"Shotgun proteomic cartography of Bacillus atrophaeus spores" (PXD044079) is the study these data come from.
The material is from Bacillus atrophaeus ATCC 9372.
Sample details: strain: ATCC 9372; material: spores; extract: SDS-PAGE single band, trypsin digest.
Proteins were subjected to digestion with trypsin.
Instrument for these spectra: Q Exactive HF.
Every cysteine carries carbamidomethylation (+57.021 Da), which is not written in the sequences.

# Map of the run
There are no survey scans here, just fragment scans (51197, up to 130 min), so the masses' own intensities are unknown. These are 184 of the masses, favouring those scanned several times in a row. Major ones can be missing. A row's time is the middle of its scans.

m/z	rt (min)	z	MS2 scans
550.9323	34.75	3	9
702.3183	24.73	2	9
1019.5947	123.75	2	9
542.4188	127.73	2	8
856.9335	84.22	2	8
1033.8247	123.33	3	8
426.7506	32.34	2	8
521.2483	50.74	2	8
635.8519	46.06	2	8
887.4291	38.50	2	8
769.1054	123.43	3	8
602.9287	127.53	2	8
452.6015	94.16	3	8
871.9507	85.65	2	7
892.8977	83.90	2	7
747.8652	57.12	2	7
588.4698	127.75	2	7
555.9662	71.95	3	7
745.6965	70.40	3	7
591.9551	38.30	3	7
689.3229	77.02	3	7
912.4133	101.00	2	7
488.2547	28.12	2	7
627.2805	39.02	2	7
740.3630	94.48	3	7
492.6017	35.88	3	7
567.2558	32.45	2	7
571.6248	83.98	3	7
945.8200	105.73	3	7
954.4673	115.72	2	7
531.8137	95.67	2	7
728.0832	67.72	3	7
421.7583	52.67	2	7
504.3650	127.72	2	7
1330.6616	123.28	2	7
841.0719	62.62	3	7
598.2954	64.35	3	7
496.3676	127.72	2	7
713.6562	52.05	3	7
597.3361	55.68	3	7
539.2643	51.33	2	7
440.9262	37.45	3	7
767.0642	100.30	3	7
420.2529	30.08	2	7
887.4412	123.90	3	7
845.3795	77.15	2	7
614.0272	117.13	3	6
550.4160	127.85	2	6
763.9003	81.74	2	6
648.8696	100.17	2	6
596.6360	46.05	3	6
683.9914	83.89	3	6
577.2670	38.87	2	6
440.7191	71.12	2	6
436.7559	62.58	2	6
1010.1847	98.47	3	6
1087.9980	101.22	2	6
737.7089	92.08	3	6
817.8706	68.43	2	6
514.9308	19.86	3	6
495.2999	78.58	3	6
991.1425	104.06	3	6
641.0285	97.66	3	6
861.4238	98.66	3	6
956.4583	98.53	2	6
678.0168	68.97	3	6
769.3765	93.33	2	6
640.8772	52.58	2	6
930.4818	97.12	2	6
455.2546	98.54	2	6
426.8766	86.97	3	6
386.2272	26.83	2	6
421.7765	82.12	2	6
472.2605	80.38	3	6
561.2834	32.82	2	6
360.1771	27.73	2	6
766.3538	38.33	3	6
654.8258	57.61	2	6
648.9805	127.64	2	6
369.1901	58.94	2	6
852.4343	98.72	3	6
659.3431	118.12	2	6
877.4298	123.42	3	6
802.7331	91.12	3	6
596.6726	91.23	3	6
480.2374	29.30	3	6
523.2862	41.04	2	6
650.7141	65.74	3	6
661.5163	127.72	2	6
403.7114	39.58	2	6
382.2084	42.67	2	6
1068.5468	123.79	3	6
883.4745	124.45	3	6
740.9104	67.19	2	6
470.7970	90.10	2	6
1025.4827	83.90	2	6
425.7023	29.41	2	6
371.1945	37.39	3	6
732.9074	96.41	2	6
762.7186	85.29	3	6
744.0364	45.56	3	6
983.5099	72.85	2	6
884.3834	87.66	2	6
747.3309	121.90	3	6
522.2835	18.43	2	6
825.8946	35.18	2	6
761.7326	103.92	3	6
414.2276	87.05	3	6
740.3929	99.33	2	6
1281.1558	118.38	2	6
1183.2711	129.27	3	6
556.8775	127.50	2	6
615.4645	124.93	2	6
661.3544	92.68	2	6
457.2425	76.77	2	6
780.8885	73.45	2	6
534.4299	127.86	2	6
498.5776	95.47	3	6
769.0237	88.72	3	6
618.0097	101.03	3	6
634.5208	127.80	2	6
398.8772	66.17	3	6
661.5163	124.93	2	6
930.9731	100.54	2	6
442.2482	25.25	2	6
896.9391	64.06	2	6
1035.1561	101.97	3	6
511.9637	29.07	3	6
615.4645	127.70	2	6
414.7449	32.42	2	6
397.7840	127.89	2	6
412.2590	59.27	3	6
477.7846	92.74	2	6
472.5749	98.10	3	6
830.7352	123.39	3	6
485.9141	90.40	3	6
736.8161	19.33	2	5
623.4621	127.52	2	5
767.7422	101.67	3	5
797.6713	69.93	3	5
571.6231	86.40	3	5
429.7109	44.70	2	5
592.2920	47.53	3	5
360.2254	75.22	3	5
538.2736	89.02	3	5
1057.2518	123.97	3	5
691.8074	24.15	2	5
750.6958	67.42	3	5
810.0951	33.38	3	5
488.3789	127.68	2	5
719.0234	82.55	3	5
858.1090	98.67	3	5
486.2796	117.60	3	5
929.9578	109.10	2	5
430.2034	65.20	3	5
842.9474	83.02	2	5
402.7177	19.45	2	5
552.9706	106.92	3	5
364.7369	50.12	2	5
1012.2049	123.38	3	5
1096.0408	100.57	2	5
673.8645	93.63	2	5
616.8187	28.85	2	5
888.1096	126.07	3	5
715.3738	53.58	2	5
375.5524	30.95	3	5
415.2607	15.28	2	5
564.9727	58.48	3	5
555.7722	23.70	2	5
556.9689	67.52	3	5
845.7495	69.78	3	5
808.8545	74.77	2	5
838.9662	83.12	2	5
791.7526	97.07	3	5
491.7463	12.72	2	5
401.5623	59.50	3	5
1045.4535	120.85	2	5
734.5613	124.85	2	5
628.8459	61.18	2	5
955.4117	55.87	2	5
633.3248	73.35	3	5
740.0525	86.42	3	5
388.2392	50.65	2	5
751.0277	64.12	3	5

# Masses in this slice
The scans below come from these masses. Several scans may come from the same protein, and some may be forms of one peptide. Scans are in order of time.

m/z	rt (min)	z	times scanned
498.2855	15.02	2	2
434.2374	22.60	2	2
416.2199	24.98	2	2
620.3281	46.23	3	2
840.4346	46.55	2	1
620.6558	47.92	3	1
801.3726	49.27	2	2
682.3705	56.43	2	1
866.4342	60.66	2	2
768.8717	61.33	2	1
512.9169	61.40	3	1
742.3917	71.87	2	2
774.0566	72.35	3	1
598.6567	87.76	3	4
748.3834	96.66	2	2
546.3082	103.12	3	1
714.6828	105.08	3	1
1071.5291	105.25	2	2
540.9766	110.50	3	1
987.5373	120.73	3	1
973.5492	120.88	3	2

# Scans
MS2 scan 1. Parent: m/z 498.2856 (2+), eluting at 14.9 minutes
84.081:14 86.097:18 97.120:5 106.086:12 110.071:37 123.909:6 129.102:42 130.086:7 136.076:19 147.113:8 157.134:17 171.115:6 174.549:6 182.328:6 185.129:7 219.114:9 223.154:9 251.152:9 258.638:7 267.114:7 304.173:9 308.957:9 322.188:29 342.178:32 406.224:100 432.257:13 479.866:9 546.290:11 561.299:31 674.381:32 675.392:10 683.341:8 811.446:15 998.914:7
Proposed peptide: AIHIEERK 99%
Interpreted peaks: y1 at 147.113, y3 at 432.257, y4 at 561.299, y5 at 674.381, y6 at 811.446, y6++ at 406.224, b2 at 185.129, b3 at 322.188, y1-H2O at 129.102, y1-NH3 at 130.086, a2 at 157.134, IH-CO internal at 223.154, IH internal at 251.152, immonium K-NH3 at 84.081, immonium L/I at 86.097, immonium H at 110.071

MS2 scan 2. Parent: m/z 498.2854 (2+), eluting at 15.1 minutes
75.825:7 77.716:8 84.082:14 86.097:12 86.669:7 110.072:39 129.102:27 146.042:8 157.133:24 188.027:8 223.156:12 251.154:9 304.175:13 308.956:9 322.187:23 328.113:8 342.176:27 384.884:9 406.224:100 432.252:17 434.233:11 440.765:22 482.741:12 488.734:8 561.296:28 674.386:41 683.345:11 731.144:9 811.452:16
Same precursor as scan 1 and at about the same time. Recurring here: that scan's b3, y3, y4, y5, y6 and y6++.
Proposed peptide: AIHIEERK 99%
Interpreted peaks: y3 at 432.252, y4 at 561.296, y5 at 674.386, y6 at 811.452, y6++ at 406.224, b3 at 322.187, y1-H2O at 129.102, b3-H2O at 304.175, a2 at 157.133, immonium K-NH3 at 84.082, immonium L/I at 86.097, immonium H at 110.072

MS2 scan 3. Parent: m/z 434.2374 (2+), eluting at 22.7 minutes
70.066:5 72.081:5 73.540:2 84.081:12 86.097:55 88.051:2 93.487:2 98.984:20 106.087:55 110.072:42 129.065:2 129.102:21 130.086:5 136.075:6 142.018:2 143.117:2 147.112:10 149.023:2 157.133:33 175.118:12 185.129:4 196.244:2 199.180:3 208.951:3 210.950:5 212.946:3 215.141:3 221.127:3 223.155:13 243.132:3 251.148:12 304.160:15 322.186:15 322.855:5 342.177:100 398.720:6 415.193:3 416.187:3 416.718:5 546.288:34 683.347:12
Against scan 2, the neutral mass is about 128.10 Da lighter. The peaks in common include that scan's b3. Shifted by that mass, divided by the ion's charge: that scan's y3 to 304.160 (y2 here), y5 to 546.288 (y4 here), y6 to 683.347 (y5 here), y6++ to 342.177 (y5++ here).
Proposed peptide: AIHIEER 99%
Interpreted peaks: y1 at 175.118, y2 at 304.160, y4 at 546.288, y5 at 683.347, y5++ at 342.177, y6++ at 398.720, b2 at 185.129, b3 at 322.186, y3-H2O at 415.193, a2 at 157.133, IH-CO internal at 223.155, IE internal at 243.132, IH internal at 251.148, immonium L/I at 86.097, immonium H at 110.072

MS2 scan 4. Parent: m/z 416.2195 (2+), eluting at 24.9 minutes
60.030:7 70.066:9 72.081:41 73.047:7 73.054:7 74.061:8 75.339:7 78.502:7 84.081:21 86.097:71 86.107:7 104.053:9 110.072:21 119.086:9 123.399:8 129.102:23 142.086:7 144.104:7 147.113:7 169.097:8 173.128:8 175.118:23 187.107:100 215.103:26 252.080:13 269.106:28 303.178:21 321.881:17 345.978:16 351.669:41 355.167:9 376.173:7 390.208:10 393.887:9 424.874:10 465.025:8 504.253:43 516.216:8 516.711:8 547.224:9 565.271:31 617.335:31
Proposed peptide: DVINQSR 98%
Interpreted peaks: y1 at 175.118, y3 at 390.208, y4 at 504.253, y5 at 617.335, b2 at 215.103, a2 at 187.107, immonium V at 72.081, immonium L/I at 86.097

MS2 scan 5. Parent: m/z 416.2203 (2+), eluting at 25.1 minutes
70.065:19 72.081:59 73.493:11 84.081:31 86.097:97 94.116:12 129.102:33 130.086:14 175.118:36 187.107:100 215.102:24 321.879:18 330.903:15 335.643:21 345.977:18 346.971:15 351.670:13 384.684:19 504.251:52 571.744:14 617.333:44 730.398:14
Same precursor as scan 4 and at about the same time. Shared peaks include scan 4's b2, y1, y4 and y5.
Proposed peptide: DVINQSR 98%
Interpreted peaks: y1 at 175.118, y4 at 504.251, y5 at 617.333, b2 at 215.102, a2 at 187.107, immonium V at 72.081, immonium L/I at 86.097

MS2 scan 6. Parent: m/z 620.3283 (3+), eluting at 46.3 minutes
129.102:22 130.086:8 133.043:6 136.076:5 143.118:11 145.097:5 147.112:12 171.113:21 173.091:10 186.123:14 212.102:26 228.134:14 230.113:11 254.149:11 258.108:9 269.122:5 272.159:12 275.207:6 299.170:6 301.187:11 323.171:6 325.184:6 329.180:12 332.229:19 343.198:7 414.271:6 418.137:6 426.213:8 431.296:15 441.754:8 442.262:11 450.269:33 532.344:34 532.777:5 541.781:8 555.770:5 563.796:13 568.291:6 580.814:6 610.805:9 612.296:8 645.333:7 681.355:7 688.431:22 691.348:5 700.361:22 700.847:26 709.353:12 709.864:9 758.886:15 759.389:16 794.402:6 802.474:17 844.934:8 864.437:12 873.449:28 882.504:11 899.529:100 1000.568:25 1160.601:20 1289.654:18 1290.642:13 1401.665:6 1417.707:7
Proposed peptide: IGTAVQECTPNGVTVGKK 99%
Interpreted peaks: y1 at 147.112, y2 at 275.207, y3 at 332.229, y4 at 431.296, y5 at 532.344, y7 at 688.431, y8 at 802.474, y9 at 899.529, y9++ at 450.269, y10 at 1000.568, y11 at 1160.601, y11++ at 580.814, y12 at 1289.654, y12++ at 645.333, y13 at 1417.707, y13++ at 709.353, y14++ at 758.886, y15++ at 794.402, y16++ at 844.934, y17++ at 873.449, b2 at 171.113, b3 at 272.159, b4 at 343.198, b5 at 442.262, y1-H2O at 129.102, y1-NH3 at 130.086, y4-NH3 at 414.271, y9-NH3 at 882.504, y9-NH3++ at 441.754, y13-H2O++ at 700.361, y13-NH3++ at 700.847, y17-H2O++ at 864.437, b3-H2O at 254.149, b4-H2O at 325.184, b7-H2O at 681.355, a2 at 143.118, TA-CO internal at 145.097, TA internal at 173.091, GK internal at 186.123, PN internal at 212.102, VQ internal at 228.134, GTA internal at 230.113, QE internal at 258.108, PNG internal at 269.122, AVQ internal at 299.170, GTAV internal at 329.180, QEC internal at 418.137, immonium C(cam) at 133.043, y14++ isotope at 759.389

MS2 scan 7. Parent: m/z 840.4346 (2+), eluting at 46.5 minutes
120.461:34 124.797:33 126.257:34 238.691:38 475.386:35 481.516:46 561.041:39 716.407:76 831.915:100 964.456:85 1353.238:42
Proposed peptide: CRYQIKDVINQSR 60%
Interpreted peaks: y6 at 716.407, b7 at 964.456, p-NH3++ at 831.915

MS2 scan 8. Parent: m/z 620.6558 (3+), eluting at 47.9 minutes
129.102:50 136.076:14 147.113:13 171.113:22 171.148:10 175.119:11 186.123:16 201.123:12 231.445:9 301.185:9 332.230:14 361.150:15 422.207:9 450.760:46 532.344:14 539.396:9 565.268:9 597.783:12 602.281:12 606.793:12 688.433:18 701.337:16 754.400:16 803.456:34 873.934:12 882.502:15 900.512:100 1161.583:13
Compared with scan 6, the neutral mass is about 0.98 Da heavier. Shared peaks include scan 6's b2, y1, y3, y5 and y7. Shifted by that mass, divided by the ion's charge: scan 6's y8 to 803.456, y9 to 900.512, y9++ to 450.760, y11 to 1161.583, y17++ to 873.934.
Proposed peptide: IGTAVQECTPN(deam)GVTVGKK 99%
Interpreted peaks: y1 at 147.113, y3 at 332.230, y5 at 532.344, y7 at 688.433, y8 at 803.456, y9 at 900.512, y9++ at 450.760, y11 at 1161.583, y17++ at 873.934, b2 at 171.113, y1-H2O at 129.102, y9-H2O at 882.502, y13-NH3++ at 701.337, GK internal at 186.123, VT internal at 201.123

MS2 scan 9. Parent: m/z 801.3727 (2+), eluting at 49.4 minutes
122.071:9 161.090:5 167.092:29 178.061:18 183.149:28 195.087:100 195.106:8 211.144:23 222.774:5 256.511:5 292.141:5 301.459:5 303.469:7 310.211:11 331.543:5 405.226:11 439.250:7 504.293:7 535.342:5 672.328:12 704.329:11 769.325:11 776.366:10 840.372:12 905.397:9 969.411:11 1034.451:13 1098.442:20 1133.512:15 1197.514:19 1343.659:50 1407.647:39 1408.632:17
Proposed peptide: GHPIVEEAGFENM(ox)R 99%
Interpreted peaks: y6 at 769.325, y7 at 840.372, y8 at 969.411, y9 at 1098.442, y10 at 1197.514, y12 at 1407.647, y12++ at 704.329, b2 at 195.087, b3 at 292.141, b4 at 405.226, b5 at 504.293, y7-CH4SO at 776.366, y9-CH4SO at 1034.451, y10-CH4SO at 1133.512, y12-CH4SO at 1343.659, y12-CH4SO++ at 672.328, a2 at 167.092, PI-CO internal at 183.149, PI internal at 211.144, PIV internal at 310.211

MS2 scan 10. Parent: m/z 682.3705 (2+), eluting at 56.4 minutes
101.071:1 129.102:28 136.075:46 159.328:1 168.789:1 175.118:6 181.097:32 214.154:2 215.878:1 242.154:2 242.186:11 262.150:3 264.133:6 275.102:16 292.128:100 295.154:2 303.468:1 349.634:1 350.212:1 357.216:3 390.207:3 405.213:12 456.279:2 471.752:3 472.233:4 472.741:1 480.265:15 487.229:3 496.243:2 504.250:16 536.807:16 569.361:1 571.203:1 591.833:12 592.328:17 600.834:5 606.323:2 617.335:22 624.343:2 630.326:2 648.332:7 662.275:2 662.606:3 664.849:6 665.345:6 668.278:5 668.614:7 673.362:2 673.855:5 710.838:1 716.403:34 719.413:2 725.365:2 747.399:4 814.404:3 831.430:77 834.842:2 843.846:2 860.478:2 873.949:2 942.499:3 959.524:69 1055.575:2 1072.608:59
Relative to scan 5, this peptide measures about 532.30 Da heavier. The peaks in common include that scan's y1, y4 and y5. Moved by the same mass: scan 5's b2 to 747.399 (b6 here).
Proposed peptide: YQIKDVINQSR 99%
Interpreted peaks: y1 at 175.118, y2 at 262.150, y3 at 390.207, y4 at 504.250, y5 at 617.335, y6 at 716.403, y7 at 831.430, y8 at 959.524, y8++ at 480.265, y9 at 1072.608, y9++ at 536.807, y10++ at 600.834, b2 at 292.128, b3 at 405.213, b5 at 648.332, b6 at 747.399, b7 at 860.478, y4-NH3 at 487.229, y7-NH3 at 814.404, y8-NH3 at 942.499, y8-NH3++ at 471.752, y9-NH3 at 1055.575, y10-H2O++ at 591.833, y10-NH3++ at 592.328, b2-NH3 at 275.102, b5-H2O at 630.326, a2 at 264.133, p-H2O++ at 673.362, p-NH3++ at 673.855, IK internal at 242.186, IKDV internal at 456.279, immonium Q at 101.071, immonium Y at 136.075

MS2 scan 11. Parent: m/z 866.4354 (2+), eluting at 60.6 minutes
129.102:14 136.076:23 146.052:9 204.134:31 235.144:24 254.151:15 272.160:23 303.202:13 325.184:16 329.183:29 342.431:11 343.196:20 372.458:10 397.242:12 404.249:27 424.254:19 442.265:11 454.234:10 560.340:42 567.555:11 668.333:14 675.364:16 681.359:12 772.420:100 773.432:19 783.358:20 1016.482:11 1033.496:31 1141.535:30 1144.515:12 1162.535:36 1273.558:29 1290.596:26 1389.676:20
Compared with scan 8, the neutral mass is about 128.09 Da lighter. Shifted by that mass: that scan's y5 to 404.249 (y4 here), y7 to 560.340 (y6 here), y8 to 675.364 (y7 here), y9 to 772.420 (y8 here), y11 to 1033.496 (y10 here).
Proposed peptide: IGTAVQECTPN(deam)GVTVGK 99%
Interpreted peaks: y2 at 204.134, y3 at 303.202, y4 at 404.249, y6 at 560.340, y7 at 675.364, y8 at 772.420, y10 at 1033.496, y11 at 1162.535, y12 at 1290.596, y13 at 1389.676, b3 at 272.160, b4 at 343.196, b5 at 442.265, y1-H2O at 129.102, b3-H2O at 254.151, b4-H2O at 325.184, b5-H2O at 424.254, b7-H2O at 681.359, GTAV internal at 329.183

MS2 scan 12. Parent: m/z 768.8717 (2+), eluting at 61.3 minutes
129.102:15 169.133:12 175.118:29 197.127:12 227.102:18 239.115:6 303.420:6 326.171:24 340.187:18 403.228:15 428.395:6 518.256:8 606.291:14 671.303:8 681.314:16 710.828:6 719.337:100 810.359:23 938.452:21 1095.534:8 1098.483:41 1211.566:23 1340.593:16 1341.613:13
Proposed peptide: VPELCKEYDIDR 99%
Interpreted peaks: y1 at 175.118, y3 at 403.228, y4 at 518.256, y5 at 681.314, y6 at 810.359, y7 at 938.452, y8 at 1098.483, y9 at 1211.566, y9++ at 606.291, y11++ at 719.337, b2 at 197.127, b3 at 326.171, y11-NH3++ at 710.828, a2 at 169.133, PE internal at 227.102, PEL internal at 340.187

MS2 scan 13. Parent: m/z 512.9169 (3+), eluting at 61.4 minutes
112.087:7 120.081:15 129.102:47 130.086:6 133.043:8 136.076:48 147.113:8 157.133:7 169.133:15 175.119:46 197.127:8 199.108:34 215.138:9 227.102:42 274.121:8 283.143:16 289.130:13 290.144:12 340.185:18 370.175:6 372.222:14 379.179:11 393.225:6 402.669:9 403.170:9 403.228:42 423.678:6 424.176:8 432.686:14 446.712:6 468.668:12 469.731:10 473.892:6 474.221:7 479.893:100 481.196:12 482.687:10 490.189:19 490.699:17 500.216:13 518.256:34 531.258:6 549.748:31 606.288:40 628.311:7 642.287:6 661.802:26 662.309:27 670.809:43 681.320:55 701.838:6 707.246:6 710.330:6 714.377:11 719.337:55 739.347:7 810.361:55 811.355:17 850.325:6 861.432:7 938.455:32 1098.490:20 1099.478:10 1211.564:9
The same neutral mass as scan 12, in a different charge state and at about the same time. The peaks in common include that scan's y4, y5, y6, y7, y8, y9, y9++ and y11++.
Proposed peptide: VPELCKEYDIDR 99%
Interpreted peaks: y1 at 175.119, y2 at 290.144, y3 at 403.228, y4 at 518.256, y5 at 681.320, y6 at 810.361, y7 at 938.455, y7++ at 469.731, y8 at 1098.490, y8++ at 549.748, y9 at 1211.564, y9++ at 606.288, y10++ at 670.809, y11++ at 719.337, y11+++ at 479.893, b2 at 197.127, y10-H2O++ at 661.802, y11-H2O++ at 710.330, a2 at 169.133, PE-CO internal at 199.108, PE internal at 227.102, LC internal at 274.121, CK internal at 289.130, PEL internal at 340.185, PELC internal at 500.216, ELCK internal at 531.258, PELCK internal at 628.311, immonium R-NH3 at 112.087, immonium C(cam) at 133.043, immonium Y at 136.076, y10-H2O++ isotope at 662.309

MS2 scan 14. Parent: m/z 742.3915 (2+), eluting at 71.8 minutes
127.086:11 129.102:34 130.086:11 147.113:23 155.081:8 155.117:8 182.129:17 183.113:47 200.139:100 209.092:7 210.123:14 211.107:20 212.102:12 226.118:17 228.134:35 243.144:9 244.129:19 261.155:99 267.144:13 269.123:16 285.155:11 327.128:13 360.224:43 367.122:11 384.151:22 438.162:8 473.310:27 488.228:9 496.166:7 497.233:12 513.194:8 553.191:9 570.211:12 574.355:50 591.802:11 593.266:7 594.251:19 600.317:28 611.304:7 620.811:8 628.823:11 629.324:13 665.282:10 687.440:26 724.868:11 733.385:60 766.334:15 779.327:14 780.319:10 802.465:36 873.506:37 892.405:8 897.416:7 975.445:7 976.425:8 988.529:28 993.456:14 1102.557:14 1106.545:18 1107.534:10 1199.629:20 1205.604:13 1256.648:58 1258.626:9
Proposed peptide: QVGPNDADITLVNK 99%
Interpreted peaks: y1 at 147.113, y2 at 261.155, y3 at 360.224, y4 at 473.310, y5 at 574.355, y6 at 687.440, y7 at 802.465, y8 at 873.506, y9 at 988.529, y11 at 1199.629, y11++ at 600.317, y12 at 1256.648, y12++ at 628.823, b2 at 228.134, b3 at 285.155, y1-H2O at 129.102, y1-NH3 at 130.086, y2-H2O at 243.144, y2-NH3 at 244.129, y11-NH3++ at 591.802, b2-H2O at 210.123, b2-NH3 at 211.107, b3-H2O at 267.144, b6-H2O at 593.266, b6-NH3 at 594.251, b7-NH3 at 665.282, b8-H2O at 779.327, b8-NH3 at 780.319, b9-H2O at 892.405, b10-H2O at 993.456, b11-H2O at 1106.545, b11-NH3 at 1107.534, b12-H2O at 1205.604, a2 at 200.139, p-H2O++ at 733.385, GP-CO internal at 127.086, GP internal at 155.081, PN internal at 212.102, GPN internal at 269.123, PND internal at 327.128, GPND internal at 384.151, PNDAD internal at 513.194, y12++ isotope at 629.324

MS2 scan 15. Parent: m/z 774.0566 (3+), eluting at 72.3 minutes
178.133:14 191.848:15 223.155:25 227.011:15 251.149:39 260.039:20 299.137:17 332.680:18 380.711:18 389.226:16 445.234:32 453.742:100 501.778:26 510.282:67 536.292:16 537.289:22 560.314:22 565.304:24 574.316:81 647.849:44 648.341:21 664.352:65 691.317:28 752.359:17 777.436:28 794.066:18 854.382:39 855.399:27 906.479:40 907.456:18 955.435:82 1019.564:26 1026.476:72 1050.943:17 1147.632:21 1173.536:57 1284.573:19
Proposed peptide: QLREHIELQFATYNTEAEK 98%
Interpreted peaks: y6 at 691.317, y7 at 854.382, y8 at 955.435, y9 at 1026.476, y10 at 1173.536, b5 at 664.352, b5++ at 332.680, b6 at 777.436, b6++ at 389.226, b7 at 906.479, b7++ at 453.742, b8 at 1019.564, b8++ at 510.282, b9 at 1147.632, b9++ at 574.316, b10++ at 647.849, y11-NH3 at 1284.573, b6-NH3++ at 380.711, b7-NH3++ at 445.234, b8-NH3++ at 501.778, b9-H2O++ at 565.304, HI-CO internal at 223.155, HI internal at 251.149, LREH internal at 536.292

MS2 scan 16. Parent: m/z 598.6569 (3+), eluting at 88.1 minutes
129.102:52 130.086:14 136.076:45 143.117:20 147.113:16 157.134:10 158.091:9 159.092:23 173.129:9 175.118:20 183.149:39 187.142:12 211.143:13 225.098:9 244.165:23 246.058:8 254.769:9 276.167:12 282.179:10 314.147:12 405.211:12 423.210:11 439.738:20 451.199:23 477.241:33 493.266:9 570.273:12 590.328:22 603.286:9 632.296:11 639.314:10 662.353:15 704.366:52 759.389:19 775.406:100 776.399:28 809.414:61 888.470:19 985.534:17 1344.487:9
Proposed peptide: GLKEYAFPIANINTSR 90%
Interpreted peaks: y1 at 175.118, y4 at 477.241, y5 at 590.328, y6 at 704.366, y7 at 775.406, y9 at 985.534, y9++ at 493.266, b6 at 662.353, b7 at 809.414, b7++ at 405.211, y1-NH3 at 158.091, b3-NH3 at 282.179, b8-H2O at 888.470, a2 at 143.117, PI-CO internal at 183.149, PI internal at 211.143, immonium Y at 136.076

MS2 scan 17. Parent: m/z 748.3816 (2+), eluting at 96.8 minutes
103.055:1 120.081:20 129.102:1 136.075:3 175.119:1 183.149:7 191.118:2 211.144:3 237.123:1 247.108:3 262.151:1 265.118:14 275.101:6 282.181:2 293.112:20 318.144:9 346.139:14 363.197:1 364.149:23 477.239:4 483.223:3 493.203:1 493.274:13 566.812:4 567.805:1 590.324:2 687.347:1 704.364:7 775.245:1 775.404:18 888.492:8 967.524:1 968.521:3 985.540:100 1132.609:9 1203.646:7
Against scan 16, this peptide measures about 298.20 Da lighter. The peaks in common include scan 16's y1, y4, y5, y6, y7, y9 and y9++. Shifted by that mass: that scan's b6 to 364.149 (b3 here).
Proposed peptide: EYAFPIANINTSR 99%
Interpreted peaks: y1 at 175.119, y2 at 262.151, y3 at 363.197, y4 at 477.239, y5 at 590.324, y6 at 704.364, y7 at 775.404, y8 at 888.492, y9 at 985.540, y9++ at 493.274, y10 at 1132.609, y10++ at 566.812, y11 at 1203.646, b2 at 293.112, b3 at 364.149, y6-NH3 at 687.347, y9-H2O at 967.524, y9-NH3 at 968.521, b2-H2O at 275.101, b3-H2O at 346.139, b4-H2O at 493.203, a2 at 265.118, PI-CO internal at 183.149, PI internal at 211.144, PIA internal at 282.181, immonium F at 120.081, immonium Y at 136.075

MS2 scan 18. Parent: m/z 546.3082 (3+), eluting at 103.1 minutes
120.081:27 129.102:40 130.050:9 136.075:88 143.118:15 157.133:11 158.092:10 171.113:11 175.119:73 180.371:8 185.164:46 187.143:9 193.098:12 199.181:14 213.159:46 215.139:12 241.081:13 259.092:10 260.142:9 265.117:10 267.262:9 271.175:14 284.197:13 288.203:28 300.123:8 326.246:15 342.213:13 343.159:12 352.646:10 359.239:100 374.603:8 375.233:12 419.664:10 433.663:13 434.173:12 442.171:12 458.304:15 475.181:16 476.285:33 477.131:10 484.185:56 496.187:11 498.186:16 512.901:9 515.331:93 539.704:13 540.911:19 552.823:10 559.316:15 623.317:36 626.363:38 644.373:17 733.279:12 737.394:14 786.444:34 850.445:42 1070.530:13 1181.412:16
Proposed peptide: IVILGAGYGGLM(ox)TVTR 99%
Interpreted peaks: y1 at 175.119, y3 at 375.233, y4 at 476.285, y5 at 623.317, y8 at 850.445, y10 at 1070.530, b2 at 213.159, b3 at 326.246, y1-NH3 at 158.092, y5-CH4SO at 559.316, y8-CH4SO at 786.444, a2 at 185.164, ILG internal at 284.197, immonium Y at 136.075

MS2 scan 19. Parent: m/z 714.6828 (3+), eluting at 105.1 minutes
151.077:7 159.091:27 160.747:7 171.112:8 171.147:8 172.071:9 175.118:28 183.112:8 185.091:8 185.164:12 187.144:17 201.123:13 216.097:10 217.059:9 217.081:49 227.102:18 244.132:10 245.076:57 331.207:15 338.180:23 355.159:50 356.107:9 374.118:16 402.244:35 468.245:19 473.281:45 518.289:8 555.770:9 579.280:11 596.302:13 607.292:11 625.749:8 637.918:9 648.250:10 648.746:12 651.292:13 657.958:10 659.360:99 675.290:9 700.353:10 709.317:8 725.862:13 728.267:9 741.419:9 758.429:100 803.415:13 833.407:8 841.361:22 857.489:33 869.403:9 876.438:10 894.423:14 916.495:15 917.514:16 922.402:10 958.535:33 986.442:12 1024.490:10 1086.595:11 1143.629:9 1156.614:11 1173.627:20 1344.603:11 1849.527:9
Proposed peptide: DEEPEQIQSQTVVWAAGVR 90%
Interpreted peaks: y1 at 175.118, y3 at 331.207, y4 at 402.244, y5 at 473.281, y6 at 659.360, y7 at 758.429, y8 at 857.489, y9 at 958.535, y10 at 1086.595, y11 at 1173.627, b2 at 245.076, b3 at 374.118, b6 at 728.267, b7 at 841.361, y11-NH3 at 1156.614, y16-NH3++ at 876.438, b3-H2O at 356.107, a2 at 217.081, TV-H2O internal at 183.112, TV internal at 201.123, QS internal at 216.097, EP internal at 227.102, PEQ internal at 355.159, PEQI internal at 468.245, PEQIQ internal at 596.302, immonium W at 159.091

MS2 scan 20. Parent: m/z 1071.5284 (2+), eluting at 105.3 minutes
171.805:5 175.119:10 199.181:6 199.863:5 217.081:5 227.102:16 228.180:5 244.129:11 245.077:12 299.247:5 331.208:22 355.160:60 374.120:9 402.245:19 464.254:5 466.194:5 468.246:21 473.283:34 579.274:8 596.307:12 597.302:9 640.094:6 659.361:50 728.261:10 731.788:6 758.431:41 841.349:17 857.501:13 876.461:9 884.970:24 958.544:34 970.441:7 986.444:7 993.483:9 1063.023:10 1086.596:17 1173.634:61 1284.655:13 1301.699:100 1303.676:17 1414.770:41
Same neutral mass as scan 19, at another charge and at about the same time. The peaks in common include that scan's y4, y5, y6, y7, y8, y9, y10 and y11.
Proposed peptide: DEEPEQIQSQTVVWAAGVR 99%
Interpreted peaks: y1 at 175.119, y3 at 331.208, y4 at 402.245, y5 at 473.283, y6 at 659.361, y7 at 758.431, y8 at 857.501, y9 at 958.544, y10 at 1086.596, y11 at 1173.634, y12 at 1301.699, y13 at 1414.770, y16++ at 884.970, b2 at 245.077, b3 at 374.120, b7 at 841.349, y12-NH3 at 1284.655, y16-NH3++ at 876.461, a2 at 217.081, p-NH3++ at 1063.023, EP internal at 227.102, PEQ internal at 355.160, PEQI internal at 468.246, PEQIQ internal at 596.307

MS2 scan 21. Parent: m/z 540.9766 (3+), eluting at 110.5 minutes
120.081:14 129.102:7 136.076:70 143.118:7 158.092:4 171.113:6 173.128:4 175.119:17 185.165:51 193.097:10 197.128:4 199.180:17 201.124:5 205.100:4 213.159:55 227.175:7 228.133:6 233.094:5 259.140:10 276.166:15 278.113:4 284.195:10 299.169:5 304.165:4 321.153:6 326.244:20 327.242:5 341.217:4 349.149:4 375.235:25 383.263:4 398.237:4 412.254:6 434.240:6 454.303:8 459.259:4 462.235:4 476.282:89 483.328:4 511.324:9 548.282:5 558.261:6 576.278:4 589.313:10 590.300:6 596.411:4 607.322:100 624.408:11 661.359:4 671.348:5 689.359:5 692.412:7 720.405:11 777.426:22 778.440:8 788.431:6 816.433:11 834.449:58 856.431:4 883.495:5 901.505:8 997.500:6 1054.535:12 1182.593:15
Against scan 18, this peptide measures about 15.99 Da lighter. Recurring here: that scan's b2, b3, y1, y3 and y4. Moved by the same mass: that scan's y5 to 607.322, y8 to 834.449, y10 to 1054.535.
Proposed peptide: IVILGAGYGGLMTVTR 99%
Interpreted peaks: y1 at 175.119, y2 at 276.166, y3 at 375.235, y4 at 476.282, y5 at 607.322, y5++ at 304.165, y6 at 720.405, y7 at 777.426, y8 at 834.449, y10 at 1054.535, y12 at 1182.593, b2 at 213.159, b3 at 326.244, b7 at 624.408, b10 at 901.505, y1-NH3 at 158.092, y2-NH3 at 259.140, y4-NH3 at 459.259, y5-H2O at 589.313, y5-NH3 at 590.300, y8-H2O at 816.433, b10-H2O at 883.495, a2 at 185.165, a7 at 596.411, LG-CO internal at 143.118, LG internal at 171.113, TV-CO internal at 173.128, IL-CO internal at 199.180, TV internal at 201.124, MT-CO internal at 205.100, IL internal at 227.175, GGL internal at 228.133, MT internal at 233.094, GYG internal at 278.113, ILG internal at 284.195, LGAG internal at 299.169, GAGY internal at 349.149, VILG internal at 383.263, immonium Y at 136.076

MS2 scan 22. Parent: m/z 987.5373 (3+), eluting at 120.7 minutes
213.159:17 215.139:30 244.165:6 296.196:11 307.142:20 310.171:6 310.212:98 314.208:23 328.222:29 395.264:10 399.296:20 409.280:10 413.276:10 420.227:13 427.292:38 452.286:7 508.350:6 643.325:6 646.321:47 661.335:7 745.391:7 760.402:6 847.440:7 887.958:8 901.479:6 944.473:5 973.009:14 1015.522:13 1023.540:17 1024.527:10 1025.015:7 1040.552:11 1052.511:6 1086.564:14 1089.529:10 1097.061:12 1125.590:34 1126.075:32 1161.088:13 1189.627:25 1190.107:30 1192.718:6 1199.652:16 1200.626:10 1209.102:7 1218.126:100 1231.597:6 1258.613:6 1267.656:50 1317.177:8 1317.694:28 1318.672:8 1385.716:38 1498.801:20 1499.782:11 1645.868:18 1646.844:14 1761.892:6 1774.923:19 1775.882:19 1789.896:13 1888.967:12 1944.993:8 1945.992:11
Proposed peptide: LTIVVGGAGFTGIEFLGELANRVPELCK 99%
Interpreted peaks: y2 at 307.142, y3 at 420.227, y5 at 646.321, y6 at 745.391, y7 at 901.479, y8 at 1015.522, y9 at 1086.564, y10 at 1199.652, y12 at 1385.716, y13 at 1498.801, y14 at 1645.868, y15 at 1774.923, y15++ at 887.958, y17 at 1944.993, y17++ at 973.009, y18++ at 1023.540, y19++ at 1097.061, y20++ at 1125.590, y21++ at 1161.088, y22++ at 1189.627, y23++ at 1218.126, y24++ at 1267.656, y25++ at 1317.177, b2 at 215.139, b3 at 328.222, b4 at 427.292, y23-H2O++ at 1209.102, b3-H2O at 310.212, b4-H2O at 409.280, b5-H2O at 508.350, a4 at 399.296, IV internal at 213.159, TIV-H2O internal at 296.196, TIV internal at 314.208, TIVV internal at 413.276, y17 isotope at 1945.992

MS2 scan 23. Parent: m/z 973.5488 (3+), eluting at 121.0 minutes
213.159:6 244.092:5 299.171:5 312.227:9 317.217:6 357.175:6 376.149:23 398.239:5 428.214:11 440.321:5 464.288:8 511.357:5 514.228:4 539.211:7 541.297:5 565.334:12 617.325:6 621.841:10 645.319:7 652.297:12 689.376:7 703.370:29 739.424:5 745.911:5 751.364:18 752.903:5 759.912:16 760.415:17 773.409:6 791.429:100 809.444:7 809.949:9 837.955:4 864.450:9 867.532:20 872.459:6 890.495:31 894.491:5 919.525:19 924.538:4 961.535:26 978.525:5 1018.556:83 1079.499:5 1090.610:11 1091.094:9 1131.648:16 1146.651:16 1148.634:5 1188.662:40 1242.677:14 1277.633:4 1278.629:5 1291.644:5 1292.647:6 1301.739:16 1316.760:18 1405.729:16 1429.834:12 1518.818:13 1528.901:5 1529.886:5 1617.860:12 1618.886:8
Proposed peptide: KVVLAGGELPYDYLVIGLGAVPETFGIK 99%
Interpreted peaks: y3 at 317.217, y4 at 464.288, y5 at 565.334, y7 at 791.429, y8 at 890.495, y9 at 961.535, y10 at 1018.556, y11 at 1131.648, y12 at 1188.662, y13 at 1301.739, b4 at 440.321, b5 at 511.357, b9 at 867.532, b12 at 1242.677, b12++ at 621.841, b13 at 1405.729, b13++ at 703.370, b14 at 1518.818, b14++ at 759.912, b15 at 1617.860, b15++ at 809.444, b17++ at 894.491, y7-H2O at 773.409, VL internal at 213.159, GGE internal at 244.092, LAGG internal at 299.171, VVL internal at 312.227, GGEL internal at 357.175, PYD internal at 376.149, PYDY internal at 539.211, PETFGI internal at 645.319, PYDYL internal at 652.297, PYDYLV internal at 751.364, b14++ isotope at 760.415, b15++ isotope at 809.949

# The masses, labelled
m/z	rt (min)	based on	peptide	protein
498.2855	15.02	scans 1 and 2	AIHIEERK	NAD-disulfide oxidoreductase (A0ABM5M0M1)
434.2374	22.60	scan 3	AIHIEER	NAD-disulfide oxidoreductase (A0ABM5M0M1)
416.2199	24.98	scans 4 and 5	DVINQSR	NAD-disulfide oxidoreductase (A0ABM5M0M1)
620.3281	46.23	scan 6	IGTAVQECTPNGVTVGKK	NAD-disulfide oxidoreductase (A0ABM5M0M1)
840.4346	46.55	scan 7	CRYQIKDVINQSR (uncertain)	NAD-disulfide oxidoreductase (A0ABM5M0M1), if the peptide is right
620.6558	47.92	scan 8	IGTAVQECTPN(deam)GVTVGKK	NAD-disulfide oxidoreductase (A0ABM5M0M1)
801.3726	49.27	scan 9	GHPIVEEAGFENM(ox)R	NAD-disulfide oxidoreductase (A0ABM5M0M1)
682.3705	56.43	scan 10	YQIKDVINQSR	NAD-disulfide oxidoreductase (A0ABM5M0M1)
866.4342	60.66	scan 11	IGTAVQECTPN(deam)GVTVGK	NAD-disulfide oxidoreductase (A0ABM5M0M1)
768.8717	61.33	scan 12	VPELCKEYDIDR	NAD-disulfide oxidoreductase (A0ABM5M0M1)
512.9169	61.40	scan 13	VPELCKEYDIDR	NAD-disulfide oxidoreductase (A0ABM5M0M1)
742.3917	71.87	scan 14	QVGPNDADITLVNK	NAD-disulfide oxidoreductase (A0ABM5M0M1)
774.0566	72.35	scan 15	QLREHIELQFATYNTEAEK	NAD-disulfide oxidoreductase (A0ABM5M0M1)
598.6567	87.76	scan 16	GLKEYAFPIANINTSR	NAD-disulfide oxidoreductase (A0ABM5M0M1)
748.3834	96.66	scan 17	EYAFPIANINTSR	NAD-disulfide oxidoreductase (A0ABM5M0M1)
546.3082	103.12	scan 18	IVILGAGYGGLM(ox)TVTR	NAD-disulfide oxidoreductase (A0ABM5M0M1)
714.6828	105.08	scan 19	DEEPEQIQSQTVVWAAGVR	NAD-disulfide oxidoreductase (A0ABM5M0M1)
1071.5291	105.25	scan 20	DEEPEQIQSQTVVWAAGVR	NAD-disulfide oxidoreductase (A0ABM5M0M1)
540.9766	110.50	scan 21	IVILGAGYGGLMTVTR	NAD-disulfide oxidoreductase (A0ABM5M0M1)
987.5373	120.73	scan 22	LTIVVGGAGFTGIEFLGELANRVPELCK	NAD-disulfide oxidoreductase (A0ABM5M0M1)
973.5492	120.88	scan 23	KVVLAGGELPYDYLVIGLGAVPETFGIK	NAD-disulfide oxidoreductase (A0ABM5M0M1)

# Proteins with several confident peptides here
- Scans 1, 2, 3, 4, 5, 6, 8, 9, 10, 11, 12, 13, 14, 15, 16, 17, 18, 19, 20, 21, 22 and 23: 16 peptides of NAD-disulfide oxidoreductase (BATR1942_13880, A0ABM5M0M1). These scans cover residues 8-23, 27-40, 65-75, 85-154, 159-192 and 231-281 of its 407 residues. Scan 7 may belong here too.